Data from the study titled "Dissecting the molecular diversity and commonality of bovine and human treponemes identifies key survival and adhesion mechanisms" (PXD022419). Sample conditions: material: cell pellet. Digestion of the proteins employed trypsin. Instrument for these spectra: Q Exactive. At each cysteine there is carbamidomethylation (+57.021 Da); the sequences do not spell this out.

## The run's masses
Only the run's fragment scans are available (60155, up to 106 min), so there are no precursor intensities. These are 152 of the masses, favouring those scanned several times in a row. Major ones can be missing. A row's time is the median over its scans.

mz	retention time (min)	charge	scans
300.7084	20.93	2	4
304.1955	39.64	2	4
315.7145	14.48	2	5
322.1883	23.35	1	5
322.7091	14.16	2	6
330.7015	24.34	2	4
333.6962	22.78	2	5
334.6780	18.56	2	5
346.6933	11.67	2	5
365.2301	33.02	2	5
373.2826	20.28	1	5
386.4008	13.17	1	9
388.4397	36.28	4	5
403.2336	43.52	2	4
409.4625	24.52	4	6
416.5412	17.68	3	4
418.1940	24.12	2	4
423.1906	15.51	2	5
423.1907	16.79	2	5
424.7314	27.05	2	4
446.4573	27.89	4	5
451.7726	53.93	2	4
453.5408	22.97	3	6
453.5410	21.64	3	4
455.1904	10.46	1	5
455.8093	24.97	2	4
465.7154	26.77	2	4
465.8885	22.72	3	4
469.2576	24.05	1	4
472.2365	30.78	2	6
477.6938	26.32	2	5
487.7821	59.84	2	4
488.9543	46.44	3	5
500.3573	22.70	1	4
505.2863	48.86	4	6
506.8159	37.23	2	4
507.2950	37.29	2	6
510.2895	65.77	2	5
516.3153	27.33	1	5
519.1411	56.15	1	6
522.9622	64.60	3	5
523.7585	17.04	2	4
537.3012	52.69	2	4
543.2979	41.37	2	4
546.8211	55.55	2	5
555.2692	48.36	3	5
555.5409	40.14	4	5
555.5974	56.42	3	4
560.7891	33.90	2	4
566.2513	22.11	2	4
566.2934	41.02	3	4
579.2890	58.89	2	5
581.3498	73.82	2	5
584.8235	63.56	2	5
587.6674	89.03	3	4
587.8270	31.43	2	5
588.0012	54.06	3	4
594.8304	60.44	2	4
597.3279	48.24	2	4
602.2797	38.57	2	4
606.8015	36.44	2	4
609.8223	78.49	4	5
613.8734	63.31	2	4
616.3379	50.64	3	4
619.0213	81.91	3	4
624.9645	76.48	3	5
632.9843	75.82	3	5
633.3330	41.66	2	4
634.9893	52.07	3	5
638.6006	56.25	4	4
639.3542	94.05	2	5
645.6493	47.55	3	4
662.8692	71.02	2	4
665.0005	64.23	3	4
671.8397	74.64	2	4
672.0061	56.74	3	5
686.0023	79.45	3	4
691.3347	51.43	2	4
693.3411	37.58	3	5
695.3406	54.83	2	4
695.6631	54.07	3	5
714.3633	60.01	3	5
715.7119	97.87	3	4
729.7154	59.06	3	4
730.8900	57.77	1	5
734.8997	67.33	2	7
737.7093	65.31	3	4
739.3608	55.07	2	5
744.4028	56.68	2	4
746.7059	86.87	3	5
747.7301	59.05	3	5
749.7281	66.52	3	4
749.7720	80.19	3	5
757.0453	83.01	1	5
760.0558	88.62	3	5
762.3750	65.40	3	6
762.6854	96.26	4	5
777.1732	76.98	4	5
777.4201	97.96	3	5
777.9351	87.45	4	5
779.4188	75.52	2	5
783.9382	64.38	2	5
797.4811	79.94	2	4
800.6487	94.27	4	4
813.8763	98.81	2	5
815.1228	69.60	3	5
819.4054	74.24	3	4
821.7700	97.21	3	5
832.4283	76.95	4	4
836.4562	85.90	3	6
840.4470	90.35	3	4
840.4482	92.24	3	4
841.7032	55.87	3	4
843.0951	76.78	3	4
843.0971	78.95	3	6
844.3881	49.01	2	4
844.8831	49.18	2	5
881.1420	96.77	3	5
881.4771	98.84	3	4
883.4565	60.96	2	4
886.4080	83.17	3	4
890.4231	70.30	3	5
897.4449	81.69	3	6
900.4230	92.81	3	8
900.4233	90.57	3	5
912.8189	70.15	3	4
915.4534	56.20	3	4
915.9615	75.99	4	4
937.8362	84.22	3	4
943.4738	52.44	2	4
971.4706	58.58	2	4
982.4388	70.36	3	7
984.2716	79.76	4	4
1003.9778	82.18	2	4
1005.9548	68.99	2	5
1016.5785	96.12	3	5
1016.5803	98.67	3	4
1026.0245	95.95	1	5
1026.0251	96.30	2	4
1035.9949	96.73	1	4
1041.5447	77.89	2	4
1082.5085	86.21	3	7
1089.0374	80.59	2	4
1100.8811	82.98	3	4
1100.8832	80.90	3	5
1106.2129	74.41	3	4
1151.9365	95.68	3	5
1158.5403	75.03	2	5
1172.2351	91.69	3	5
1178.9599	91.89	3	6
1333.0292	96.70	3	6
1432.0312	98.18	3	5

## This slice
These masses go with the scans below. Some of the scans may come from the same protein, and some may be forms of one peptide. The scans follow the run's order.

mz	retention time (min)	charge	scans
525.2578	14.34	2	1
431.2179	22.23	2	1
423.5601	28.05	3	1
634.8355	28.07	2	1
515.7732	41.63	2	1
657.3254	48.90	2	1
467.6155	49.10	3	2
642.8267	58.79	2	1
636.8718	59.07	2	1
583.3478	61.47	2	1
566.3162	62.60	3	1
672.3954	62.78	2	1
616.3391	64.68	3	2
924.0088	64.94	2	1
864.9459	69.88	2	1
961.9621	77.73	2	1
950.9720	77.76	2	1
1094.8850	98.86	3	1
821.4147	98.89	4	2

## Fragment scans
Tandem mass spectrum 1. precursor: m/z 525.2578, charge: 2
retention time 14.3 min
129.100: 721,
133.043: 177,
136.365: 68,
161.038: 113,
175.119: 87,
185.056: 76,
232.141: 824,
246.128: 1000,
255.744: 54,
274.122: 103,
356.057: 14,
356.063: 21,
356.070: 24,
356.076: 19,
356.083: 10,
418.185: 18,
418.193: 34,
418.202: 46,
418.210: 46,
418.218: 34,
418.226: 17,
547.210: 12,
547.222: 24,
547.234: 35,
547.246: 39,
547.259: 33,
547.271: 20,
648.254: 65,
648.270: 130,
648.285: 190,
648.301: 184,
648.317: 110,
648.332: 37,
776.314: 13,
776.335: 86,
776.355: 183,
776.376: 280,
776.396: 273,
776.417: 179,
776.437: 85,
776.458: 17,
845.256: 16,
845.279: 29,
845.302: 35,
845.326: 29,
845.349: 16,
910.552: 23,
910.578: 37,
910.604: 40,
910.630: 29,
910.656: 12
Ranked matches: {"CIKTEADGR": "confident"}
From: Carbon starvation protein A (FUT82_15170, A0A0B7H067, Treponema phagedenis)
Assignments:
129.100: 721 none,
133.043: 177 a1,
136.365: 68 none,
161.038: 113 none,
175.119: 87 y1,
185.056: 76 none,
232.141: 824 y2,
246.128: 1000 a2,
255.744: 54 none,
274.122: 103 b2,
356.057: 14 none,
356.063: 21 none,
356.070: 24 none,
356.076: 19 none,
356.083: 10 none,
418.185: 18 none,
418.193: 34 none,
418.202: 46 y4,
418.210: 46 none,
418.218: 34 none,
418.226: 17 none,
547.210: 12 none,
547.222: 24 none,
547.234: 35 none,
547.246: 39 y5,
547.259: 33 none,
547.271: 20 none,
648.254: 65 none,
648.270: 130 none,
648.285: 190 none,
648.301: 184 y6,
648.317: 110 none,
648.332: 37 none,
776.314: 13 none,
776.335: 86 none,
776.355: 183 none,
776.376: 280 none,
776.396: 273 y7,
776.417: 179 none,
776.437: 85 none,
776.458: 17 none,
845.256: 16 none,
845.279: 29 none,
845.302: 35 none,
845.326: 29 none,
845.349: 16 none,
910.552: 23 none,
910.578: 37 none,
910.604: 40 none,
910.630: 29 none,
910.656: 12 none

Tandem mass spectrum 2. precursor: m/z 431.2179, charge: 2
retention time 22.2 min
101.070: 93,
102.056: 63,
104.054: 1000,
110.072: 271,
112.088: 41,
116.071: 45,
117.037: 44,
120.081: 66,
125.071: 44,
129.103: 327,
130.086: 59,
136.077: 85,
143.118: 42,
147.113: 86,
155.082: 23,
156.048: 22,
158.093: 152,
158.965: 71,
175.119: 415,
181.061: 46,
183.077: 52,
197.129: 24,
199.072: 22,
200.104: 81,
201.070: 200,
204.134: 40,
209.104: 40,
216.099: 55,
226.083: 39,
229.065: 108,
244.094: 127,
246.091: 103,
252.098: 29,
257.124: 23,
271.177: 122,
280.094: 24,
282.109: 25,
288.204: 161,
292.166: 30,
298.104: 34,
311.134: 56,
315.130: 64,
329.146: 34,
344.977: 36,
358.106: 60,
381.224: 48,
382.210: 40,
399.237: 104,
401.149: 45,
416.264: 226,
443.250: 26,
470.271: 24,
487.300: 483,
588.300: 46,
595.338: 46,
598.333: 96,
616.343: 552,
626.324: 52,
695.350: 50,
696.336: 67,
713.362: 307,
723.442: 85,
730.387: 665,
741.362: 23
Ranked matches: {"MNEAQLR": "confident"}
From: histidine kinase (FUT82_06900, A0AAE6IT73, Treponema phagedenis)
Assignments:
101.070: 93 immonium Q,
102.056: 63 immonium E,
104.054: 1000 immonium M,
110.072: 271 none,
112.088: 41 immonium R-NH3,
116.071: 45 none,
117.037: 44 none,
120.081: 66 none,
125.071: 44 none,
129.103: 327 none,
130.086: 59 none,
136.077: 85 none,
143.118: 42 none,
147.113: 86 none,
155.082: 23 none,
156.048: 22 none,
158.093: 152 y1-NH3,
158.965: 71 none,
175.119: 415 y1,
181.061: 46 none,
183.077: 52 none,
197.129: 24 none,
199.072: 22 none,
200.104: 81 internal AQ,
201.070: 200 none,
204.134: 40 none,
209.104: 40 none,
216.099: 55 internal NE-CO,
226.083: 39 internal NE-H2O,
229.065: 108 b2-NH3,
244.094: 127 internal NE,
246.091: 103 b2,
252.098: 29 none,
257.124: 23 none,
271.177: 122 y2-NH3,
280.094: 24 none,
282.109: 25 none,
288.204: 161 y2,
292.166: 30 none,
298.104: 34 none,
311.134: 56 internal EAQ-H2O,
315.130: 64 internal NEA,
329.146: 34 internal EAQ,
344.977: 36 none,
358.106: 60 b3-NH3,
381.224: 48 none,
382.210: 40 none,
399.237: 104 y3-NH3,
401.149: 45 none,
416.264: 226 y3,
443.250: 26 none,
470.271: 24 y4-NH3,
487.300: 483 y4,
588.300: 46 none,
595.338: 46 none,
598.333: 96 y5-H2O,
616.343: 552 y5,
626.324: 52 none,
695.350: 50 none,
696.336: 67 none,
713.362: 307 y6-NH3,
723.442: 85 none,
730.387: 665 y6,
741.362: 23 none

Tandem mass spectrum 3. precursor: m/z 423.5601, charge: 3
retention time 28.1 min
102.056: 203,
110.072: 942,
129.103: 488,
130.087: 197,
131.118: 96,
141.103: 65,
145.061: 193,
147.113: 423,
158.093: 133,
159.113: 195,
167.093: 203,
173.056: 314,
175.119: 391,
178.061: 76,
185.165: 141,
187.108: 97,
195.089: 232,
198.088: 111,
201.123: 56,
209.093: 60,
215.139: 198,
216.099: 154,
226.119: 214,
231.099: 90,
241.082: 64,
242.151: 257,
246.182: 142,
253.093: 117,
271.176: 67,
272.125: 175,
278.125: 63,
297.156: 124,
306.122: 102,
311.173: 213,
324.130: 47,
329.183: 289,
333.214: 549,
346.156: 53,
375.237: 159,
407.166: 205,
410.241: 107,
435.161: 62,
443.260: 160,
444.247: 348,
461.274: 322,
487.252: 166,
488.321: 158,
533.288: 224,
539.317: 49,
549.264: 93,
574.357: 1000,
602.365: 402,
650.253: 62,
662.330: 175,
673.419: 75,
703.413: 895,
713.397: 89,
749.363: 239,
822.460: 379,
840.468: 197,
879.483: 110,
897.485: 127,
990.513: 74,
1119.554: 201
Ranked matches: {"IEEGHTNLSIR": "confident"}
From: PilZ domain-containing protein (FUT82_13145, A0A0B7GVR4, Treponema phagedenis)
Assignments:
102.056: 203 immonium E,
110.072: 942 immonium H,
129.103: 488 none,
130.087: 197 none,
131.118: 96 none,
141.103: 65 none,
145.061: 193 none,
147.113: 423 none,
158.093: 133 y1-NH3,
159.113: 195 none,
167.093: 203 none,
173.056: 314 none,
175.119: 391 y1,
178.061: 76 none,
185.165: 141 none,
187.108: 97 none,
195.089: 232 none,
198.088: 111 none,
201.123: 56 none,
209.093: 60 none,
215.139: 198 a2,
216.099: 154 none,
226.119: 214 none,
231.099: 90 none,
241.082: 64 none,
242.151: 257 none,
246.182: 142 none,
253.093: 117 none,
271.176: 67 y2-NH3,
272.125: 175 none,
278.125: 63 none,
297.156: 124 none,
306.122: 102 internal EGH-H2O,
311.173: 213 internal TNL-H2O,
324.130: 47 internal EGH,
329.183: 289 internal TNL,
333.214: 549 none,
346.156: 53 none,
375.237: 159 y3,
407.166: 205 none,
410.241: 107 none,
435.161: 62 none,
443.260: 160 none,
444.247: 348 none,
461.274: 322 none,
487.252: 166 none,
488.321: 158 y4,
533.288: 224 none,
539.317: 49 none,
549.264: 93 none,
574.357: 1000 none,
602.365: 402 y5,
650.253: 62 none,
662.330: 175 none,
673.419: 75 none,
703.413: 895 y6,
713.397: 89 none,
749.363: 239 none,
822.460: 379 y7-H2O,
840.468: 197 y7,
879.483: 110 y8-H2O,
897.485: 127 y8,
990.513: 74 none,
1119.554: 201 none
Likely also present: DGVIQSVK, 2+, precursor 423.24. Ions: 147.11 is y1, 173.06 is b2, 246.18 is y2, 272.13 is b3, 333.21 is y3, 461.27 is y4, 574.36 is y5

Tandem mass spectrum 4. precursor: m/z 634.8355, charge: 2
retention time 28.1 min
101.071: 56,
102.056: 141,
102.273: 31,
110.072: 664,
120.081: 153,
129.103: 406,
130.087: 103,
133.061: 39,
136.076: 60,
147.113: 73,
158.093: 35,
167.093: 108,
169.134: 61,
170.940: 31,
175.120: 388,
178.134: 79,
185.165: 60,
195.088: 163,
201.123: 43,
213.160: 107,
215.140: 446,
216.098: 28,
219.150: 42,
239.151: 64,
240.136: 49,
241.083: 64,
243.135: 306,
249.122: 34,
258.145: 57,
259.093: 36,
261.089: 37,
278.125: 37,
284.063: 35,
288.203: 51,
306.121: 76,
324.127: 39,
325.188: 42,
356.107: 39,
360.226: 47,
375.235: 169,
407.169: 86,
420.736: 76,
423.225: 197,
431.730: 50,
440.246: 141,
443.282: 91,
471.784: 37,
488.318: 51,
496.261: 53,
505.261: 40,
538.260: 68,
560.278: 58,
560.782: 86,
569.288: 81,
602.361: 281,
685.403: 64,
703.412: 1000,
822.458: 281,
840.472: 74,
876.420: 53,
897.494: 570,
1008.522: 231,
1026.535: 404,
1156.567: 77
The same neutral mass as scan 3, in a different charge state and at about the same time. The peaks in common include scan 3's y1, y3, y4, y5, y6, y7 and y8.
Ranked matches: {"IEEGHTNLSIR": "confident"}
From: PilZ domain-containing protein (FUT82_13145, A0A0B7GVR4, Treponema phagedenis)
Assignments:
101.071: 56 none,
102.056: 141 immonium E,
102.273: 31 none,
110.072: 664 immonium H,
120.081: 153 none,
129.103: 406 none,
130.087: 103 none,
133.061: 39 none,
136.076: 60 none,
147.113: 73 none,
158.093: 35 y1-NH3,
167.093: 108 internal GH-CO,
169.134: 61 none,
170.940: 31 none,
175.120: 388 y1,
178.134: 79 none,
185.165: 60 none,
195.088: 163 internal GH,
201.123: 43 internal LS,
213.160: 107 none,
215.140: 446 a2,
216.098: 28 internal TN,
219.150: 42 none,
239.151: 64 none,
240.136: 49 none,
241.083: 64 internal EE-H2O,
243.135: 306 b2,
249.122: 34 none,
258.145: 57 none,
259.093: 36 internal EE,
261.089: 37 none,
278.125: 37 none,
284.063: 35 none,
288.203: 51 y2,
306.121: 76 none,
324.127: 39 none,
325.188: 42 none,
356.107: 39 none,
360.226: 47 none,
375.235: 169 y3,
407.169: 86 none,
420.736: 76 y7++,
423.225: 197 none,
431.730: 50 none,
440.246: 141 y8-H2O++,
443.282: 91 none,
471.784: 37 none,
488.318: 51 y4,
496.261: 53 none,
505.261: 40 y9-NH3++,
538.260: 68 none,
560.278: 58 none,
560.782: 86 none,
569.288: 81 y10-H2O++,
602.361: 281 y5,
685.403: 64 y6-H2O,
703.412: 1000 y6,
822.458: 281 y7-H2O,
840.472: 74 y7,
876.420: 53 b8-H2O,
897.494: 570 y8,
1008.522: 231 y9-H2O,
1026.535: 404 y9,
1156.567: 77 none

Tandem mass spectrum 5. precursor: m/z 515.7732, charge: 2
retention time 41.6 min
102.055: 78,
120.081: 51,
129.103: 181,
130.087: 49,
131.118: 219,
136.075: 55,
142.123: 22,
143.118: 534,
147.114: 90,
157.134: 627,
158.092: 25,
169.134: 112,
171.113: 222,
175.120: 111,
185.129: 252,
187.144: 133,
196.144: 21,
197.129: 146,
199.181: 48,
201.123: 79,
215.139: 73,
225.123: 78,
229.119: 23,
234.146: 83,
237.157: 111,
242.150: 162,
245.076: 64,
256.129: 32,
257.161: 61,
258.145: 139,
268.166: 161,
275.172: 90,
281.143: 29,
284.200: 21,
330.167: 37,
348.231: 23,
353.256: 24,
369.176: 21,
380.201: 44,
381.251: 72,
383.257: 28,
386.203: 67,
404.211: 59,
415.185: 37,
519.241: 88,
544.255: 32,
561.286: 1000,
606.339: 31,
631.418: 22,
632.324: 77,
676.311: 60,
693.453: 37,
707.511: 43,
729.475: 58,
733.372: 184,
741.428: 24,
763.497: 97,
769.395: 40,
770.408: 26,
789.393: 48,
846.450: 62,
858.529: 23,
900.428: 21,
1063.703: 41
Ranked matches: {"IQLDPASMR": "confident"}
From: PilZ domain-containing protein (FUT82_13145, A0A0B7GVR4, Treponema phagedenis)
Assignments:
102.055: 78 none,
120.081: 51 none,
129.103: 181 none,
130.087: 49 none,
131.118: 219 none,
136.075: 55 none,
142.123: 22 none,
143.118: 534 none,
147.114: 90 none,
157.134: 627 none,
158.092: 25 y1-NH3,
169.134: 112 none,
171.113: 222 none,
175.120: 111 y1,
185.129: 252 none,
187.144: 133 none,
196.144: 21 none,
197.129: 146 none,
199.181: 48 none,
201.123: 79 none,
215.139: 73 none,
225.123: 78 b2-NH3,
229.119: 23 none,
234.146: 83 none,
237.157: 111 none,
242.150: 162 b2,
245.076: 64 none,
256.129: 32 internal PAS,
257.161: 61 none,
258.145: 139 none,
268.166: 161 none,
275.172: 90 none,
281.143: 29 y5++,
284.200: 21 none,
330.167: 37 none,
348.231: 23 none,
353.256: 24 none,
369.176: 21 none,
380.201: 44 none,
381.251: 72 none,
383.257: 28 none,
386.203: 67 none,
404.211: 59 none,
415.185: 37 none,
519.241: 88 none,
544.255: 32 y5-NH3,
561.286: 1000 y5,
606.339: 31 none,
631.418: 22 none,
632.324: 77 none,
676.311: 60 y6,
693.453: 37 none,
707.511: 43 none,
729.475: 58 none,
733.372: 184 none,
741.428: 24 none,
763.497: 97 none,
769.395: 40 none,
770.408: 26 none,
789.393: 48 y7,
846.450: 62 none,
858.529: 23 none,
900.428: 21 y8-NH3,
1063.703: 41 none

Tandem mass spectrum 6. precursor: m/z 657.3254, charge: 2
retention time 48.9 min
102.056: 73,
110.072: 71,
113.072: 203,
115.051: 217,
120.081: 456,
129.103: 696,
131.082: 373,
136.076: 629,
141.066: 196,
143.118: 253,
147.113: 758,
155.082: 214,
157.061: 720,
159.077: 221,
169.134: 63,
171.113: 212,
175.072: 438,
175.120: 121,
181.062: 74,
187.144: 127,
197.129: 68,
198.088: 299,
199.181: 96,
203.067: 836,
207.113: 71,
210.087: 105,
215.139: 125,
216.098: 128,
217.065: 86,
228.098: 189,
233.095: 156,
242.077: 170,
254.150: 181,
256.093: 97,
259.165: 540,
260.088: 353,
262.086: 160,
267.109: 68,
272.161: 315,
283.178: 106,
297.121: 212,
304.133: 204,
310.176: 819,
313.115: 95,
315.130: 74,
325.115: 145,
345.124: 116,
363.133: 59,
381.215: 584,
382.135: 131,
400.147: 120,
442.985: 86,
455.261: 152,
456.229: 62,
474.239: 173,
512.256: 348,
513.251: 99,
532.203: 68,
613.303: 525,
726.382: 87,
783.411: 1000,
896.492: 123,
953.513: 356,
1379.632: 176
Ranked matches: {"SDGTGLGLTMAYK": "confident"}
From: histidine kinase (FUT82_06900, A0AAE6IT73, Treponema phagedenis)
Assignments:
102.056: 73 none,
110.072: 71 none,
113.072: 203 none,
115.051: 217 none,
120.081: 456 none,
129.103: 696 y1-H2O,
131.082: 373 internal GT-CO,
136.076: 629 immonium Y,
141.066: 196 internal GT-H2O,
143.118: 253 internal GL-CO,
147.113: 758 y1,
155.082: 214 none,
157.061: 720 none,
159.077: 221 internal GT,
169.134: 63 none,
171.113: 212 internal GL,
175.072: 438 a2,
175.120: 121 none,
181.062: 74 none,
187.144: 127 internal LT-CO,
197.129: 68 internal LT-H2O,
198.088: 299 internal GTG-H2O,
199.181: 96 none,
203.067: 836 b2,
207.113: 71 none,
210.087: 105 none,
215.139: 125 internal LT,
216.098: 128 internal GTG,
217.065: 86 none,
228.098: 189 none,
233.095: 156 internal TM,
242.077: 170 b3-H2O,
254.150: 181 internal TGL-H2O,
256.093: 97 none,
259.165: 540 none,
260.088: 353 b3,
262.086: 160 none,
267.109: 68 none,
272.161: 315 internal TGL,
283.178: 106 none,
297.121: 212 none,
304.133: 204 internal TMA,
310.176: 819 y2,
313.115: 95 none,
315.130: 74 none,
325.115: 145 none,
345.124: 116 none,
363.133: 59 none,
381.215: 584 y3,
382.135: 131 none,
400.147: 120 b5-H2O,
442.985: 86 none,
455.261: 152 none,
456.229: 62 none,
474.239: 173 none,
512.256: 348 y4,
513.251: 99 none,
532.203: 68 none,
613.303: 525 y5,
726.382: 87 y6,
783.411: 1000 y7,
896.492: 123 y8,
953.513: 356 y9,
1379.632: 176 none

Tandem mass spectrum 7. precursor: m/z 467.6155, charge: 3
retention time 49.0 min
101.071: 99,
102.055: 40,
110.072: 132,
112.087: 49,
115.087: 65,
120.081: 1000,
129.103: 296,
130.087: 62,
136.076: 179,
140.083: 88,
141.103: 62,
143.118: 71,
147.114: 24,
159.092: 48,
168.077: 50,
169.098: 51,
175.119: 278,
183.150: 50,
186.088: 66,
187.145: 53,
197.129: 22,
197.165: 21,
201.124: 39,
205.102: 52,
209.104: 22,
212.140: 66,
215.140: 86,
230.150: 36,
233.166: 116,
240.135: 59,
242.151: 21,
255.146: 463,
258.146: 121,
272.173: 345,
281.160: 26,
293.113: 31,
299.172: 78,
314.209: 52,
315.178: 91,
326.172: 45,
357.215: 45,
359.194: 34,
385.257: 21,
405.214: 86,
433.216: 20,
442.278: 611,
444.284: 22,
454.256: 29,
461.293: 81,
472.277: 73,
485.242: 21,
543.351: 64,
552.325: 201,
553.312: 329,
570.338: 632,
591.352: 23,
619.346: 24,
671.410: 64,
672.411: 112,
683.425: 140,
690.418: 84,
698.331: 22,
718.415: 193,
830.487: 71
Ranked matches: {"KETIVFIQGIPR": "confident"}
From: PilZ domain-containing protein (FUT82_13145, A0A0B7GVR4, Treponema phagedenis)
Assignments:
101.071: 99 immonium Q,
102.055: 40 immonium E,
110.072: 132 none,
112.087: 49 immonium R-NH3,
115.087: 65 none,
120.081: 1000 immonium F,
129.103: 296 none,
130.087: 62 none,
136.076: 179 none,
140.083: 88 none,
141.103: 62 none,
143.118: 71 none,
147.114: 24 none,
159.092: 48 none,
168.077: 50 none,
169.098: 51 none,
175.119: 278 y1,
183.150: 50 none,
186.088: 66 internal QG,
187.145: 53 internal TI-CO,
197.129: 22 internal TI-H2O,
197.165: 21 none,
201.124: 39 none,
205.102: 52 none,
209.104: 22 none,
212.140: 66 none,
215.140: 86 internal TI,
230.150: 36 a2,
233.166: 116 none,
240.135: 59 b2-H2O,
242.151: 21 internal IQ,
255.146: 463 y2-NH3,
258.146: 121 b2,
272.173: 345 y2,
281.160: 26 none,
293.113: 31 none,
299.172: 78 internal IQG,
314.209: 52 internal TIV,
315.178: 91 none,
326.172: 45 none,
357.215: 45 none,
359.194: 34 b3,
385.257: 21 y3,
405.214: 86 none,
433.216: 20 none,
442.278: 611 y4,
444.284: 22 a4,
454.256: 29 none,
461.293: 81 none,
472.277: 73 b4,
485.242: 21 none,
543.351: 64 none,
552.325: 201 none,
553.312: 329 y5-NH3,
570.338: 632 y5,
591.352: 23 none,
619.346: 24 none,
671.410: 64 none,
672.411: 112 none,
683.425: 140 y6,
690.418: 84 a6,
698.331: 22 none,
718.415: 193 b6,
830.487: 71 y7

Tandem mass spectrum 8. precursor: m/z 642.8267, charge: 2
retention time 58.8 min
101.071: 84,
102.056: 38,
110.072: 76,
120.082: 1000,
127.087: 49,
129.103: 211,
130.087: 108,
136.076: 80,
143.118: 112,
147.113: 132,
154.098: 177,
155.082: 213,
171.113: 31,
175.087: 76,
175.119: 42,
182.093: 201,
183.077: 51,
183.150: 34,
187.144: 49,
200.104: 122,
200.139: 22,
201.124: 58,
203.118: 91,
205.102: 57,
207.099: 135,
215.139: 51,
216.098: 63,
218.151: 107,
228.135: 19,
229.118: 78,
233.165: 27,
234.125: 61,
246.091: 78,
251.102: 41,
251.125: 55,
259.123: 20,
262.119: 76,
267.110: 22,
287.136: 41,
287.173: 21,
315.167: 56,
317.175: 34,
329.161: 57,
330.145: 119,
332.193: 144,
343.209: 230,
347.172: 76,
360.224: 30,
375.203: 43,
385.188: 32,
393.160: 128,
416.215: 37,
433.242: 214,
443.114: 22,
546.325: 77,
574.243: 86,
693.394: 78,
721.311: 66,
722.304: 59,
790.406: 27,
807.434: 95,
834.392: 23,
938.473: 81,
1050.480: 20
Ranked matches: {"QAFMNFLTNAK": "confident"}
From: histidine kinase (FUT82_06900, A0AAE6IT73, Treponema phagedenis)
Assignments:
101.071: 84 a1,
102.056: 38 none,
110.072: 76 none,
120.082: 1000 immonium F,
127.087: 49 none,
129.103: 211 y1-H2O,
130.087: 108 y1-NH3,
136.076: 80 none,
143.118: 112 none,
147.113: 132 y1,
154.098: 177 none,
155.082: 213 none,
171.113: 31 none,
175.087: 76 none,
175.119: 42 none,
182.093: 201 b2-H2O,
183.077: 51 b2-NH3,
183.150: 34 none,
187.144: 49 internal LT-CO,
200.104: 122 b2,
200.139: 22 y2-H2O,
201.124: 58 y2-NH3,
203.118: 91 none,
205.102: 57 none,
207.099: 135 none,
215.139: 51 internal LT,
216.098: 63 internal TN,
218.151: 107 y2,
228.135: 19 none,
229.118: 78 none,
233.165: 27 none,
234.125: 61 internal NF-CO,
246.091: 78 internal MN,
251.102: 41 none,
251.125: 55 none,
259.123: 20 none,
262.119: 76 internal NF,
267.110: 22 none,
287.136: 41 internal TNA,
287.173: 21 none,
315.167: 56 y3-NH3,
317.175: 34 none,
329.161: 57 b3-H2O,
330.145: 119 b3-NH3,
332.193: 144 y3,
343.209: 230 none,
347.172: 76 b3,
360.224: 30 none,
375.203: 43 internal NFL,
385.188: 32 none,
393.160: 128 internal FMN,
416.215: 37 y4-NH3,
433.242: 214 y4,
443.114: 22 none,
546.325: 77 y5,
574.243: 86 b5-H2O,
693.394: 78 y6,
721.311: 66 b6-H2O,
722.304: 59 b6-NH3,
790.406: 27 y7-NH3,
807.434: 95 y7,
834.392: 23 b7-H2O,
938.473: 81 y8,
1050.480: 20 b9-NH3

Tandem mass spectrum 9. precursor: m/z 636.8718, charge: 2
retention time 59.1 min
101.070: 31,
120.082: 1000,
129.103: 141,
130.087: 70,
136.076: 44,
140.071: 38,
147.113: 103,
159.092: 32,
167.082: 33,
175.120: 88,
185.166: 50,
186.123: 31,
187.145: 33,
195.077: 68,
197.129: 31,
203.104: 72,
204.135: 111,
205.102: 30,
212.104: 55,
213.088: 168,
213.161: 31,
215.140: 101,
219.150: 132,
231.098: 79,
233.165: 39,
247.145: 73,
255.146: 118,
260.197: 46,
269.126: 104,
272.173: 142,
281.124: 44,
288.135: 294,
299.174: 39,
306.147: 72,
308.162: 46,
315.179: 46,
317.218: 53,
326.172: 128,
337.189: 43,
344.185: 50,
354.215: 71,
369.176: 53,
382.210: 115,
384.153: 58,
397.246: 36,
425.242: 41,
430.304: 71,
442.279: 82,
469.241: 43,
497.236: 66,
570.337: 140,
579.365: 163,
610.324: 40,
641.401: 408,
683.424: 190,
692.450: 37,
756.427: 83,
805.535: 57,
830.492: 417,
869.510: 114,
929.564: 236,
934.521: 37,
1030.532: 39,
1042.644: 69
Against scan 7, this peptide measures about 128.10 Da lighter. Shared peaks include scan 7's y1, y2, y4, y5, y6 and y7. Moved by the same mass: scan 7's b3 to 231.10 (b2 here), b4 to 344.19 (b3 here).
Ranked matches: {"ETIVFIQGIPR": "confident"}
From: PilZ domain-containing protein (FUT82_13145, A0A0B7GVR4, Treponema phagedenis)
Assignments:
101.070: 31 immonium Q,
120.082: 1000 immonium F,
129.103: 141 none,
130.087: 70 none,
136.076: 44 none,
140.071: 38 none,
147.113: 103 none,
159.092: 32 none,
167.082: 33 none,
175.120: 88 y1,
185.166: 50 internal IV-CO,
186.123: 31 none,
187.145: 33 internal TI-CO,
195.077: 68 none,
197.129: 31 internal TI-H2O,
203.104: 72 a2,
204.135: 111 none,
205.102: 30 none,
212.104: 55 none,
213.088: 168 b2-H2O,
213.161: 31 internal IV,
215.140: 101 internal TI,
219.150: 132 internal VF-CO,
231.098: 79 b2,
233.165: 39 none,
247.145: 73 internal VF,
255.146: 118 y2-NH3,
260.197: 46 none,
269.126: 104 none,
272.173: 142 y2,
281.124: 44 none,
288.135: 294 none,
299.174: 39 internal IQG,
306.147: 72 none,
308.162: 46 none,
315.179: 46 none,
317.218: 53 none,
326.172: 128 b3-H2O,
337.189: 43 none,
344.185: 50 b3,
354.215: 71 none,
369.176: 53 none,
382.210: 115 none,
384.153: 58 none,
397.246: 36 none,
425.242: 41 b4-H2O,
430.304: 71 none,
442.279: 82 y4,
469.241: 43 none,
497.236: 66 none,
570.337: 140 y5,
579.365: 163 none,
610.324: 40 none,
641.401: 408 none,
683.424: 190 y6,
692.450: 37 none,
756.427: 83 none,
805.535: 57 none,
830.492: 417 y7,
869.510: 114 none,
929.564: 236 y8,
934.521: 37 none,
1030.532: 39 none,
1042.644: 69 y9
Likely also present: GTFVIDPNGIIK, 2+, precursor 637.36. Ions: 147.11 is y1, 260.20 is y2, 306.15 is b3, 430.30 is y4, 641.40 is y6, 756.43 is y7, 869.51 is y8

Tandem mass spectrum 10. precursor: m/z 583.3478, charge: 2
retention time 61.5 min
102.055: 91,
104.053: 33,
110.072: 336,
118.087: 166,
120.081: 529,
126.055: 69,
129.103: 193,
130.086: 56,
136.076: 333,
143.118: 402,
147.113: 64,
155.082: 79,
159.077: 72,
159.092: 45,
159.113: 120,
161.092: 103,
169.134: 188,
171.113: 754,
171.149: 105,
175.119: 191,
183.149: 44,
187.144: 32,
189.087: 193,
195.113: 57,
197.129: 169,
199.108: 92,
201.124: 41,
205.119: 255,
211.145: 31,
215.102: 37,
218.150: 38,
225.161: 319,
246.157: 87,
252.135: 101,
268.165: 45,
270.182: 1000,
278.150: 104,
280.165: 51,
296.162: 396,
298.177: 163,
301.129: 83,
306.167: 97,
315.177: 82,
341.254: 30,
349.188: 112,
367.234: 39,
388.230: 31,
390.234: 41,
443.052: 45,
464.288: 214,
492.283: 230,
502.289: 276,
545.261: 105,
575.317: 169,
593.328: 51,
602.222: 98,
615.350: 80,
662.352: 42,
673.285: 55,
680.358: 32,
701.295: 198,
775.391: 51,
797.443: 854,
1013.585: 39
Ranked matches: {"GLVVPPTPVTSV": "confident"}
From: Carbon starvation protein A (FUT82_15170, A0A0B7H067, Treponema phagedenis)
Assignments:
102.055: 91 none,
104.053: 33 none,
110.072: 336 none,
118.087: 166 y1,
120.081: 529 none,
126.055: 69 none,
129.103: 193 none,
130.086: 56 none,
136.076: 333 none,
143.118: 402 a2,
147.113: 64 none,
155.082: 79 none,
159.077: 72 none,
159.092: 45 none,
159.113: 120 none,
161.092: 103 none,
169.134: 188 none,
171.113: 754 b2,
171.149: 105 none,
175.119: 191 none,
183.149: 44 none,
187.144: 32 none,
189.087: 193 none,
195.113: 57 none,
197.129: 169 none,
199.108: 92 none,
201.124: 41 none,
205.119: 255 y2,
211.145: 31 none,
215.102: 37 none,
218.150: 38 none,
225.161: 319 none,
246.157: 87 none,
252.135: 101 none,
268.165: 45 none,
270.182: 1000 b3,
278.150: 104 internal PPT-H2O,
280.165: 51 internal TPV-H2O,
296.162: 396 internal PPT,
298.177: 163 internal TPV,
301.129: 83 none,
306.167: 97 y3,
315.177: 82 none,
341.254: 30 none,
349.188: 112 none,
367.234: 39 none,
388.230: 31 none,
390.234: 41 none,
443.052: 45 none,
464.288: 214 none,
492.283: 230 internal PPTPV,
502.289: 276 y5,
545.261: 105 none,
575.317: 169 none,
593.328: 51 internal PPTPVT,
602.222: 98 none,
615.350: 80 none,
662.352: 42 none,
673.285: 55 none,
680.358: 32 none,
701.295: 198 none,
775.391: 51 none,
797.443: 854 y8,
1013.585: 39 none

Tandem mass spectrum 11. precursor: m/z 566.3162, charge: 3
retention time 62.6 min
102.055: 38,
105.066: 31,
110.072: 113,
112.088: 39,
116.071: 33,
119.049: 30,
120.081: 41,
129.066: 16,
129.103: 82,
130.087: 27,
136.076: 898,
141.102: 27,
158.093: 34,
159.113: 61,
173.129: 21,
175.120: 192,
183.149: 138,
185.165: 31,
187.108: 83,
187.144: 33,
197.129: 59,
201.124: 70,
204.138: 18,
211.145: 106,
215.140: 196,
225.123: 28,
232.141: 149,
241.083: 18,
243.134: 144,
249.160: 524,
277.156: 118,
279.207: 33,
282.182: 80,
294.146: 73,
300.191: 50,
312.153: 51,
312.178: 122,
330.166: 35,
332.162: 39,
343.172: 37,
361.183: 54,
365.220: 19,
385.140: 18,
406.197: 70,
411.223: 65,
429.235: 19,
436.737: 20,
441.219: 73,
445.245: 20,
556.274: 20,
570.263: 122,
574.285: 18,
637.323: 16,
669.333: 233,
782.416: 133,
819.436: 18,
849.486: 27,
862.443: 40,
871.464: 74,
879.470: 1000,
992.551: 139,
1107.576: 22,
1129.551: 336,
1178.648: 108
Ranked matches: {"YIEISVLPLVEEHR": "confident"}
From: histidine kinase (FUT82_06900, A0AAE6IT73, Treponema phagedenis)
Assignments:
102.055: 38 immonium E,
105.066: 31 none,
110.072: 113 immonium H,
112.088: 39 immonium R-NH3,
116.071: 33 none,
119.049: 30 none,
120.081: 41 none,
129.066: 16 none,
129.103: 82 none,
130.087: 27 none,
136.076: 898 immonium Y,
141.102: 27 none,
158.093: 34 y1-NH3,
159.113: 61 internal SV-CO,
173.129: 21 internal IS-CO,
175.120: 192 y1,
183.149: 138 internal LP-CO,
185.165: 31 none,
187.108: 83 internal SV,
187.144: 33 none,
197.129: 59 none,
201.124: 70 internal IS,
204.138: 18 none,
211.145: 106 internal LP,
215.140: 196 internal IE-CO,
225.123: 28 internal IE-H2O,
232.141: 149 none,
241.083: 18 none,
243.134: 144 internal IE,
249.160: 524 a2,
277.156: 118 b2,
279.207: 33 none,
282.182: 80 internal ISV-H2O,
294.146: 73 none,
300.191: 50 internal ISV,
312.153: 51 none,
312.178: 122 y2,
330.166: 35 internal EIS,
332.162: 39 none,
343.172: 37 none,
361.183: 54 none,
365.220: 19 none,
385.140: 18 none,
406.197: 70 b3,
411.223: 65 none,
429.235: 19 internal EISV,
436.737: 20 none,
441.219: 73 y3,
445.245: 20 none,
556.274: 20 none,
570.263: 122 y4,
574.285: 18 none,
637.323: 16 none,
669.333: 233 y5,
782.416: 133 y6,
819.436: 18 none,
849.486: 27 none,
862.443: 40 y7-NH3,
871.464: 74 none,
879.470: 1000 y7,
992.551: 139 y8,
1107.576: 22 none,
1129.551: 336 none,
1178.648: 108 y10

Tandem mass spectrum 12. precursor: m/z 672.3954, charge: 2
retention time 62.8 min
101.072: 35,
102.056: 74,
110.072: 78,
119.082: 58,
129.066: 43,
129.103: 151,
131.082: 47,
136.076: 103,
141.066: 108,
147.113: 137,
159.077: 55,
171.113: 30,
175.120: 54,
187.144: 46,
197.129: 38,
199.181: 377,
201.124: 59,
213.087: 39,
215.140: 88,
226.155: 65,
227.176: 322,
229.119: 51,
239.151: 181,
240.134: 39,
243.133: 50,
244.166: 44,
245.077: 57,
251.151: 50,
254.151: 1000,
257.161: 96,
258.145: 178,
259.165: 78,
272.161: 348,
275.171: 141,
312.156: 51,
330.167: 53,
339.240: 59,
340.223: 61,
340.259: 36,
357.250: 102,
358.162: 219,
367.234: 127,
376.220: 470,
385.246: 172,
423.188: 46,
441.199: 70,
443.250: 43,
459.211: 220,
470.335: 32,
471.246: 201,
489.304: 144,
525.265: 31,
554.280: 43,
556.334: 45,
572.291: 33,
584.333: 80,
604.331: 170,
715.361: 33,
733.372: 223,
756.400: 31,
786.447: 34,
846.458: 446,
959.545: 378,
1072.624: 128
Ranked matches: {"GTIILLEDITQK": "confident"}
From: histidine kinase (FUT82_06900, A0AAE6IT73, Treponema phagedenis)
Assignments:
101.072: 35 immonium Q,
102.056: 74 immonium E,
110.072: 78 none,
119.082: 58 none,
129.066: 43 none,
129.103: 151 y1-H2O,
131.082: 47 a2,
136.076: 103 none,
141.066: 108 b2-H2O,
147.113: 137 y1,
159.077: 55 b2,
171.113: 30 none,
175.120: 54 none,
187.144: 46 internal TI-CO,
197.129: 38 internal TI-H2O,
199.181: 377 internal II-CO,
201.124: 59 internal DI-CO,
213.087: 39 none,
215.140: 88 internal TI,
226.155: 65 none,
227.176: 322 internal II,
229.119: 51 internal DI,
239.151: 181 none,
240.134: 39 none,
243.133: 50 internal LE,
244.166: 44 a3,
245.077: 57 internal ED,
251.151: 50 none,
254.151: 1000 b3-H2O,
257.161: 96 y2-H2O,
258.145: 178 y2-NH3,
259.165: 78 none,
272.161: 348 b3,
275.171: 141 y2,
312.156: 51 internal DIT-H2O,
330.167: 53 internal DIT,
339.240: 59 none,
340.223: 61 none,
340.259: 36 internal IIL,
357.250: 102 a4,
358.162: 219 internal LED,
367.234: 127 b4-H2O,
376.220: 470 y3,
385.246: 172 b4,
423.188: 46 none,
441.199: 70 none,
443.250: 43 none,
459.211: 220 internal EDIT,
470.335: 32 none,
471.246: 201 internal LLED,
489.304: 144 y4,
525.265: 31 none,
554.280: 43 none,
556.334: 45 none,
572.291: 33 none,
584.333: 80 none,
604.331: 170 y5,
715.361: 33 y6-H2O,
733.372: 223 y6,
756.400: 31 none,
786.447: 34 none,
846.458: 446 y7,
959.545: 378 y8,
1072.624: 128 y9

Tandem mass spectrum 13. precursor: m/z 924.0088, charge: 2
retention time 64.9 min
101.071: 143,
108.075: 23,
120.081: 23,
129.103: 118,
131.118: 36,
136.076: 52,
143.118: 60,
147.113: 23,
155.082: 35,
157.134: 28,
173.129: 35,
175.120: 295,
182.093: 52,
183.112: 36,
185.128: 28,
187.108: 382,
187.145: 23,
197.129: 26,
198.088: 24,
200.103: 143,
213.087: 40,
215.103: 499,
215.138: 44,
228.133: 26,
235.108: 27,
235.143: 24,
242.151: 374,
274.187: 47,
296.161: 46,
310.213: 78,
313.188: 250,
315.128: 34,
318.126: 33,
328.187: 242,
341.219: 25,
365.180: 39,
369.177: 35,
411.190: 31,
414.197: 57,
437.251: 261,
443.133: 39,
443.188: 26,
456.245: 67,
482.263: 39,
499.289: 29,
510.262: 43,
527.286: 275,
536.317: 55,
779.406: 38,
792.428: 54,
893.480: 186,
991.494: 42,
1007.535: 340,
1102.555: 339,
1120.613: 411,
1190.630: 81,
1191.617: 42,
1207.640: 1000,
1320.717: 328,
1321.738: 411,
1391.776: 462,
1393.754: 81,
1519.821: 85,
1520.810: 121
Ranked matches: {"DVIQALSLNTQQVYVR": "confident"}
From: PilZ domain-containing protein (FUT82_13145, A0A0B7GVR4, Treponema phagedenis)
Assignments:
101.071: 143 immonium Q,
108.075: 23 none,
120.081: 23 none,
129.103: 118 none,
131.118: 36 none,
136.076: 52 immonium Y,
143.118: 60 none,
147.113: 23 none,
155.082: 35 none,
157.134: 28 internal AL-CO,
173.129: 35 none,
175.120: 295 y1,
182.093: 52 none,
183.112: 36 none,
185.128: 28 internal AL,
187.108: 382 a2,
187.145: 23 none,
197.129: 26 none,
198.088: 24 none,
200.103: 143 internal QA,
213.087: 40 none,
215.103: 499 b2,
215.138: 44 none,
228.133: 26 internal LN,
235.108: 27 none,
235.143: 24 none,
242.151: 374 internal IQ,
274.187: 47 y2,
296.161: 46 none,
310.213: 78 none,
313.188: 250 internal IQA,
315.128: 34 none,
318.126: 33 none,
328.187: 242 b3,
341.219: 25 internal VIQ,
365.180: 39 none,
369.177: 35 none,
411.190: 31 none,
414.197: 57 none,
437.251: 261 y3,
443.133: 39 none,
443.188: 26 none,
456.245: 67 b4,
482.263: 39 none,
499.289: 29 a5,
510.262: 43 b5-NH3,
527.286: 275 b5,
536.317: 55 y4,
779.406: 38 none,
792.428: 54 y6,
893.480: 186 y7,
991.494: 42 none,
1007.535: 340 y8,
1102.555: 339 none,
1120.613: 411 y9,
1190.630: 81 y10-NH3,
1191.617: 42 none,
1207.640: 1000 y10,
1320.717: 328 y11,
1321.738: 411 none,
1391.776: 462 y12,
1393.754: 81 b13-NH3,
1519.821: 85 y13,
1520.810: 121 none

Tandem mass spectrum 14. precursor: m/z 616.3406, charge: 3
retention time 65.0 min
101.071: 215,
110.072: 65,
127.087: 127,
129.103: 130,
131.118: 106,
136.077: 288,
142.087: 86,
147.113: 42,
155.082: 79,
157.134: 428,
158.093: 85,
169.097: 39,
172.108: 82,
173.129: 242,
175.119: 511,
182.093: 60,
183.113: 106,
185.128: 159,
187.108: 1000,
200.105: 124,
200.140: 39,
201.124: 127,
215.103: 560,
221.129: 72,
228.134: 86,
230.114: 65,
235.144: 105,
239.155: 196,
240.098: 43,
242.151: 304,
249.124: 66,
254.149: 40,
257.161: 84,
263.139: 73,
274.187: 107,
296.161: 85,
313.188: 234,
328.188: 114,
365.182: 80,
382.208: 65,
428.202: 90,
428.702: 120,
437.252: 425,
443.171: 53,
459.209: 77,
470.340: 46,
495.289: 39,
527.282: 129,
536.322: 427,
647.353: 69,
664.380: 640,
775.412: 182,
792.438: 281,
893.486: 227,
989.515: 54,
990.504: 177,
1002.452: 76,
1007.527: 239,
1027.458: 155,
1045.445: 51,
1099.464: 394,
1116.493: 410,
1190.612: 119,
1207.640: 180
Same neutral mass as scan 13, at another charge and at about the same time. Shared peaks include that scan's y1, y2, y3, y4, y6, y7, y8 and y10.
Ranked matches: {"DVIQALSLNTQQVYVR": "confident"}
From: PilZ domain-containing protein (FUT82_13145, A0A0B7GVR4, Treponema phagedenis)
Assignments:
101.071: 215 immonium Q,
110.072: 65 none,
127.087: 127 none,
129.103: 130 none,
131.118: 106 none,
136.077: 288 immonium Y,
142.087: 86 none,
147.113: 42 none,
155.082: 79 none,
157.134: 428 internal AL-CO,
158.093: 85 y1-NH3,
169.097: 39 none,
172.108: 82 internal QA-CO,
173.129: 242 internal LS-CO,
175.119: 511 y1,
182.093: 60 none,
183.113: 106 internal LS-H2O,
185.128: 159 internal AL,
187.108: 1000 a2,
200.105: 124 internal QA,
200.140: 39 internal LN-CO,
201.124: 127 internal LS,
215.103: 560 b2,
221.129: 72 none,
228.134: 86 internal LN,
230.114: 65 internal TQ,
235.144: 105 internal VY-CO,
239.155: 196 none,
240.098: 43 none,
242.151: 304 internal IQ,
249.124: 66 none,
254.149: 40 none,
257.161: 84 y2-NH3,
263.139: 73 internal VY,
274.187: 107 y2,
296.161: 85 none,
313.188: 234 internal IQA,
328.188: 114 b3,
365.182: 80 none,
382.208: 65 none,
428.202: 90 none,
428.702: 120 none,
437.252: 425 y3,
443.171: 53 none,
459.209: 77 none,
470.340: 46 none,
495.289: 39 none,
527.282: 129 b5,
536.322: 427 y4,
647.353: 69 y5-NH3,
664.380: 640 y5,
775.412: 182 y6-NH3,
792.438: 281 y6,
893.486: 227 y7,
989.515: 54 y8-H2O,
990.504: 177 y8-NH3,
1002.452: 76 none,
1007.527: 239 y8,
1027.458: 155 none,
1045.445: 51 none,
1099.464: 394 none,
1116.493: 410 none,
1190.612: 119 y10-NH3,
1207.640: 180 y10

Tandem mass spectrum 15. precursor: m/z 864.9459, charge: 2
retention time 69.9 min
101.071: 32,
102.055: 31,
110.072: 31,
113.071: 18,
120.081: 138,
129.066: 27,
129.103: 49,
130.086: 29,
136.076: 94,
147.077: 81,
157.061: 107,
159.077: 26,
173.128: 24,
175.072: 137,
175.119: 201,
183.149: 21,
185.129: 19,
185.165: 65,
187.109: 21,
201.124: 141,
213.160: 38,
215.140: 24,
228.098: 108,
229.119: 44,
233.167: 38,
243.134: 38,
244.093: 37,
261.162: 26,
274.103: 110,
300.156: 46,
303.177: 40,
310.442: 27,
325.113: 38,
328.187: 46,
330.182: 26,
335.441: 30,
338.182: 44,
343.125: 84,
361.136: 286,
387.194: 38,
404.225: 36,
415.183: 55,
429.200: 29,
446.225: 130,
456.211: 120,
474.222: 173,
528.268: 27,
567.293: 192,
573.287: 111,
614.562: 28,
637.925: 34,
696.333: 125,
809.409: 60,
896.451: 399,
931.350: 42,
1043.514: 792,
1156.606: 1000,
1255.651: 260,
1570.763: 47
Ranked matches: {"SSADLVIFSLEYTQR": "confident"}
From: PilZ domain-containing protein (FUT82_13145, A0A0B7GVR4, Treponema phagedenis)
Assignments:
101.071: 32 immonium Q,
102.055: 31 immonium E,
110.072: 31 none,
113.071: 18 none,
120.081: 138 immonium F,
129.066: 27 none,
129.103: 49 none,
130.086: 29 none,
136.076: 94 immonium Y,
147.077: 81 a2,
157.061: 107 b2-H2O,
159.077: 26 internal SA,
173.128: 24 internal SL-CO,
175.072: 137 b2,
175.119: 201 y1,
183.149: 21 none,
185.129: 19 none,
185.165: 65 internal LV-CO,
187.109: 21 none,
201.124: 141 internal SL,
213.160: 38 internal LV,
215.140: 24 internal LE-CO,
228.098: 108 b3-H2O,
229.119: 44 internal DL,
233.167: 38 internal IF-CO,
243.134: 38 internal LE,
244.093: 37 none,
261.162: 26 internal IF,
274.103: 110 internal SAD,
300.156: 46 internal ADL,
303.177: 40 y2,
310.442: 27 none,
325.113: 38 none,
328.187: 46 internal DLV,
330.182: 26 none,
335.441: 30 none,
338.182: 44 none,
343.125: 84 b4-H2O,
361.136: 286 b4,
387.194: 38 y3-NH3,
404.225: 36 y3,
415.183: 55 none,
429.200: 29 none,
446.225: 130 a5,
456.211: 120 b5-H2O,
474.222: 173 b5,
528.268: 27 none,
567.293: 192 y4,
573.287: 111 b6,
614.562: 28 none,
637.925: 34 none,
696.333: 125 y5,
809.409: 60 y6,
896.451: 399 y7,
931.350: 42 none,
1043.514: 792 y8,
1156.606: 1000 y9,
1255.651: 260 y10,
1570.763: 47 none

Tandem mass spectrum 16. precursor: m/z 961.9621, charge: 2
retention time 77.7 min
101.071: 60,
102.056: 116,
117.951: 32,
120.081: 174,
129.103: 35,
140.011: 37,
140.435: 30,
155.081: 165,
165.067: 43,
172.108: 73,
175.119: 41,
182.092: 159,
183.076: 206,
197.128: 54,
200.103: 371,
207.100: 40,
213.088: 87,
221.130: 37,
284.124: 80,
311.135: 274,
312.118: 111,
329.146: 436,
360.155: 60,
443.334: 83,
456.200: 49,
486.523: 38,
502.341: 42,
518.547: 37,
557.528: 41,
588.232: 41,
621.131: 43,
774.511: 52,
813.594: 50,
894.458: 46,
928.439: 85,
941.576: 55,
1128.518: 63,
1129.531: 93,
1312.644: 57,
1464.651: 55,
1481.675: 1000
Ranked matches: {"QAEIPGGLNDLNLPDFTS with a sodium ion in place of a proton (+21.982 Da); the site is not settled": "possible"}
From: PilZ domain-containing protein (FUT82_13145, A0A0B7GVR4, Treponema phagedenis), if the peptide is right
Assignments:
101.071: 60 a1,
102.056: 116 immonium E,
117.951: 32 none,
120.081: 174 immonium F,
129.103: 35 none,
140.011: 37 none,
140.435: 30 none,
155.081: 165 internal PG,
165.067: 43 none,
172.108: 73 a2,
175.119: 41 none,
182.092: 159 b2-H2O,
183.076: 206 b2-NH3,
197.128: 54 none,
200.103: 371 b2,
207.100: 40 y2,
213.088: 87 none,
221.130: 37 none,
284.124: 80 none,
311.135: 274 b3-H2O,
312.118: 111 b3-NH3,
329.146: 436 b3,
360.155: 60 none,
443.334: 83 none,
456.200: 49 none,
486.523: 38 none,
502.341: 42 none,
518.547: 37 none,
557.528: 41 none,
588.232: 41 y5,
621.131: 43 none,
774.511: 52 none,
813.594: 50 none,
894.458: 46 none,
928.439: 85 y8,
941.576: 55 none,
1128.518: 63 none,
1129.531: 93 none,
1312.644: 57 none,
1464.651: 55 y14-NH3,
1481.675: 1000 y14

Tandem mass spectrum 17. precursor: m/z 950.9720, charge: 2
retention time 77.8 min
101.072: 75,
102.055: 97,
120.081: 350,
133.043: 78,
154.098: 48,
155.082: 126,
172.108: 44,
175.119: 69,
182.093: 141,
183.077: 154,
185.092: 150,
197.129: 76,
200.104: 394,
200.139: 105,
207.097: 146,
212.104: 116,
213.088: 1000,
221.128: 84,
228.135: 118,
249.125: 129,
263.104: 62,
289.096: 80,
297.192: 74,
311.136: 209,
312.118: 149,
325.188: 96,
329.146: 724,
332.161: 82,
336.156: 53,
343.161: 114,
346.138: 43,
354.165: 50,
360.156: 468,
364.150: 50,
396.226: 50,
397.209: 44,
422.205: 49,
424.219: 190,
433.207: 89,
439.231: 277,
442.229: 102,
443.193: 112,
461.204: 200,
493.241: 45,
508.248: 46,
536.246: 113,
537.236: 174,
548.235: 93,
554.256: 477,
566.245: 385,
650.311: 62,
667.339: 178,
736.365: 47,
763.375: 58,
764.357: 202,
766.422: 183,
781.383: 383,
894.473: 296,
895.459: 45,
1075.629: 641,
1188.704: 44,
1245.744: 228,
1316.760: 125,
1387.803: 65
Ranked matches: {"QAEIPGGLNDLNLPDFTS": "probable"}
From: PilZ domain-containing protein (FUT82_13145, A0A0B7GVR4, Treponema phagedenis)
Assignments:
101.072: 75 a1,
102.055: 97 immonium E,
120.081: 350 immonium F,
133.043: 78 none,
154.098: 48 none,
155.082: 126 none,
172.108: 44 a2,
175.119: 69 none,
182.093: 141 b2-H2O,
183.077: 154 b2-NH3,
185.092: 150 none,
197.129: 76 none,
200.104: 394 b2,
200.139: 105 none,
207.097: 146 y2,
212.104: 116 internal PGG,
213.088: 1000 none,
221.128: 84 none,
228.135: 118 internal GGL,
249.125: 129 none,
263.104: 62 none,
289.096: 80 none,
297.192: 74 none,
311.136: 209 b3-H2O,
312.118: 149 b3-NH3,
325.188: 96 internal NLP,
329.146: 724 b3,
332.161: 82 none,
336.156: 53 y3-H2O,
343.161: 114 internal LND,
346.138: 43 internal DFT-H2O,
354.165: 50 y3,
360.156: 468 internal PDF,
364.150: 50 internal DFT,
396.226: 50 none,
397.209: 44 internal EIPG,
422.205: 49 none,
424.219: 190 b4-H2O,
433.207: 89 none,
439.231: 277 internal PGGLN,
442.229: 102 b4,
443.193: 112 none,
461.204: 200 internal PDFT,
493.241: 45 none,
508.248: 46 none,
536.246: 113 none,
537.236: 174 none,
548.235: 93 y5-H2O,
554.256: 477 internal PGGLND,
566.245: 385 y5,
650.311: 62 none,
667.339: 178 none,
736.365: 47 none,
763.375: 58 none,
764.357: 202 none,
766.422: 183 none,
781.383: 383 none,
894.473: 296 none,
895.459: 45 none,
1075.629: 641 none,
1188.704: 44 none,
1245.744: 228 none,
1316.760: 125 none,
1387.803: 65 none

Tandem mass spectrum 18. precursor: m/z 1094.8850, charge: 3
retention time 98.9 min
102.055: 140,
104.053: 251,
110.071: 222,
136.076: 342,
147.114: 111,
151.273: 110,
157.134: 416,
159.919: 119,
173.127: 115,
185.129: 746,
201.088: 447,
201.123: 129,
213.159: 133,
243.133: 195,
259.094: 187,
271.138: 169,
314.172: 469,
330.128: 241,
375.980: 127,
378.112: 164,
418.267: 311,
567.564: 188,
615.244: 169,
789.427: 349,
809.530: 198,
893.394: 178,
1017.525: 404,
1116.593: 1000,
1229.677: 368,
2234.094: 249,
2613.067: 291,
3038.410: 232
Ranked matches: {"IAEEYSLLEAMMDSLSNGVIVLDSFHTAVK": "probable"}
From: histidine kinase (FUT82_06900, A0AAE6IT73, Treponema phagedenis)
Assignments:
102.055: 140 immonium E,
104.053: 251 immonium M,
110.071: 222 immonium H,
136.076: 342 immonium Y,
147.114: 111 y1,
151.273: 110 none,
157.134: 416 a2,
159.919: 119 none,
173.127: 115 none,
185.129: 746 b2,
201.088: 447 internal AE,
201.123: 129 y4-NH3++,
213.159: 133 internal VI,
243.133: 195 internal LE,
259.094: 187 internal EE,
271.138: 169 internal NGV,
314.172: 469 b3,
330.128: 241 internal AEE,
375.980: 127 none,
378.112: 164 none,
418.267: 311 y4,
567.564: 188 none,
615.244: 169 none,
789.427: 349 y7,
809.530: 198 none,
893.394: 178 none,
1017.525: 404 y9,
1116.593: 1000 y10,
1229.677: 368 y11,
2234.094: 249 none,
2613.067: 291 none,
3038.410: 232 none

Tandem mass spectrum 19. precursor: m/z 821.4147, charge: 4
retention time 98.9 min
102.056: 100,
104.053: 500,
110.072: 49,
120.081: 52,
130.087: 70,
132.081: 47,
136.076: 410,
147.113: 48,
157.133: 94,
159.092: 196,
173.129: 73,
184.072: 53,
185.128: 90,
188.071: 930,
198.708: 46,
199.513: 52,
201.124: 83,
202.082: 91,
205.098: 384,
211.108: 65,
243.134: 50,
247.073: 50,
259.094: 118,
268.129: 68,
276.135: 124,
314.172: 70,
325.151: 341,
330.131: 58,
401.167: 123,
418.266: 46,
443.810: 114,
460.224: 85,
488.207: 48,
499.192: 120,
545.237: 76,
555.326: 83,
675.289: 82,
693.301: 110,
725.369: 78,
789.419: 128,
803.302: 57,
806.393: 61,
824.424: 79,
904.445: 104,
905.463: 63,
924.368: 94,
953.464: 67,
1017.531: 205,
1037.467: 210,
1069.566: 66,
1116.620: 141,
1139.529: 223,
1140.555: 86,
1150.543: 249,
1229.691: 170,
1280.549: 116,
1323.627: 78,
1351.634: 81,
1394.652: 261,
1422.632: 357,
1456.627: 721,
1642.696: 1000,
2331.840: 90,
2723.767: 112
Same neutral mass as scan 18, in a different charge state and at about the same time. Shared peaks include scan 18's b2, b3, y1, y4, y7, y9 and y11.
Ranked matches: {"IAEEYSLLEAMMDSLSNGVIVLDSFHTAVK": "probable"}
From: histidine kinase (FUT82_06900, A0AAE6IT73, Treponema phagedenis)
Assignments:
102.056: 100 immonium E,
104.053: 500 immonium M,
110.072: 49 immonium H,
120.081: 52 immonium F,
130.087: 70 y1-NH3,
132.081: 47 none,
136.076: 410 immonium Y,
147.113: 48 y1,
157.133: 94 a2,
159.092: 196 none,
173.129: 73 none,
184.072: 53 none,
185.128: 90 b2,
188.071: 930 none,
198.708: 46 none,
199.513: 52 none,
201.124: 83 y4-NH3++,
202.082: 91 none,
205.098: 384 none,
211.108: 65 none,
243.134: 50 none,
247.073: 50 none,
259.094: 118 none,
268.129: 68 none,
276.135: 124 none,
314.172: 70 b3,
325.151: 341 none,
330.131: 58 internal AEE,
401.167: 123 none,
418.266: 46 y4,
443.810: 114 none,
460.224: 85 none,
488.207: 48 none,
499.192: 120 none,
545.237: 76 none,
555.326: 83 y5,
675.289: 82 b6-H2O,
693.301: 110 b6,
725.369: 78 none,
789.419: 128 y7,
803.302: 57 none,
806.393: 61 b7,
824.424: 79 none,
904.445: 104 y8,
905.463: 63 none,
924.368: 94 none,
953.464: 67 none,
1017.531: 205 y9,
1037.467: 210 none,
1069.566: 66 none,
1116.620: 141 y10,
1139.529: 223 none,
1140.555: 86 none,
1150.543: 249 none,
1229.691: 170 y11,
1280.549: 116 none,
1323.627: 78 none,
1351.634: 81 none,
1394.652: 261 none,
1422.632: 357 none,
1456.627: 721 none,
1642.696: 1000 none,
2331.840: 90 none,
2723.767: 112 none

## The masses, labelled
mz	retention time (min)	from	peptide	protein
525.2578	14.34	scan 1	CIKTEADGR	Carbon starvation protein A (A0A0B7H067)
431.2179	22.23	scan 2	MNEAQLR	histidine kinase (A0AAE6IT73)
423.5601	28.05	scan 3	IEEGHTNLSIR	PilZ domain-containing protein (A0A0B7GVR4)
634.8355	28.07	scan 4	IEEGHTNLSIR	PilZ domain-containing protein (A0A0B7GVR4)
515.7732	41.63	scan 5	IQLDPASMR	PilZ domain-containing protein (A0A0B7GVR4)
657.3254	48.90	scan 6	SDGTGLGLTMAYK	histidine kinase (A0AAE6IT73)
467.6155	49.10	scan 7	KETIVFIQGIPR	PilZ domain-containing protein (A0A0B7GVR4)
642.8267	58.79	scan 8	QAFMNFLTNAK	histidine kinase (A0AAE6IT73)
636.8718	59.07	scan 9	ETIVFIQGIPR	PilZ domain-containing protein (A0A0B7GVR4)
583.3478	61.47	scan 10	GLVVPPTPVTSV	Carbon starvation protein A (A0A0B7H067)
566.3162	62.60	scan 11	YIEISVLPLVEEHR	histidine kinase (A0AAE6IT73)
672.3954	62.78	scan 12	GTIILLEDITQK	histidine kinase (A0AAE6IT73)
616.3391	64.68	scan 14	DVIQALSLNTQQVYVR	PilZ domain-containing protein (A0A0B7GVR4)
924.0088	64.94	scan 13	DVIQALSLNTQQVYVR	PilZ domain-containing protein (A0A0B7GVR4)
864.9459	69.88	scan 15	SSADLVIFSLEYTQR	PilZ domain-containing protein (A0A0B7GVR4)
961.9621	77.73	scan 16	QAEIPGGLNDLNLPDFTS with a sodium ion in place of a proton (+21.982 Da); the site is not settled (only a guess)	PilZ domain-containing protein (A0A0B7GVR4), if the peptide is right
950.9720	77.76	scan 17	QAEIPGGLNDLNLPDFTS	PilZ domain-containing protein (A0A0B7GVR4)
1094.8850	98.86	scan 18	IAEEYSLLEAMMDSLSNGVIVLDSFHTAVK	histidine kinase (A0AAE6IT73)
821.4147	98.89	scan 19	IAEEYSLLEAMMDSLSNGVIVLDSFHTAVK	histidine kinase (A0AAE6IT73)

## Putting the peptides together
- Scans 1 and 10: 2 peptides of Carbon starvation protein A (FUT82_15170, A0A0B7H067, Treponema phagedenis). These scans cover residues 257-265 and 472-483 of its 483 residues.
- Scans 2, 6, 8, 11, 12, 18 and 19: 6 peptides of histidine kinase (FUT82_06900, A0AAE6IT73, Treponema phagedenis). These scans cover residues 19-25, 31-60, 119-132, 135-146, 281-291 and 339-351 of its 413 residues.
- Scans 3, 4, 5, 7, 9, 13, 14, 15 and 17: 7 peptides of PilZ domain-containing protein (FUT82_13145, A0A0B7GVR4, Treponema phagedenis). These scans cover residues 26-41, 73-83, 111-125, 152-160, 167-178 and 297-314 of its 314 residues. Scan 16 may belong here too.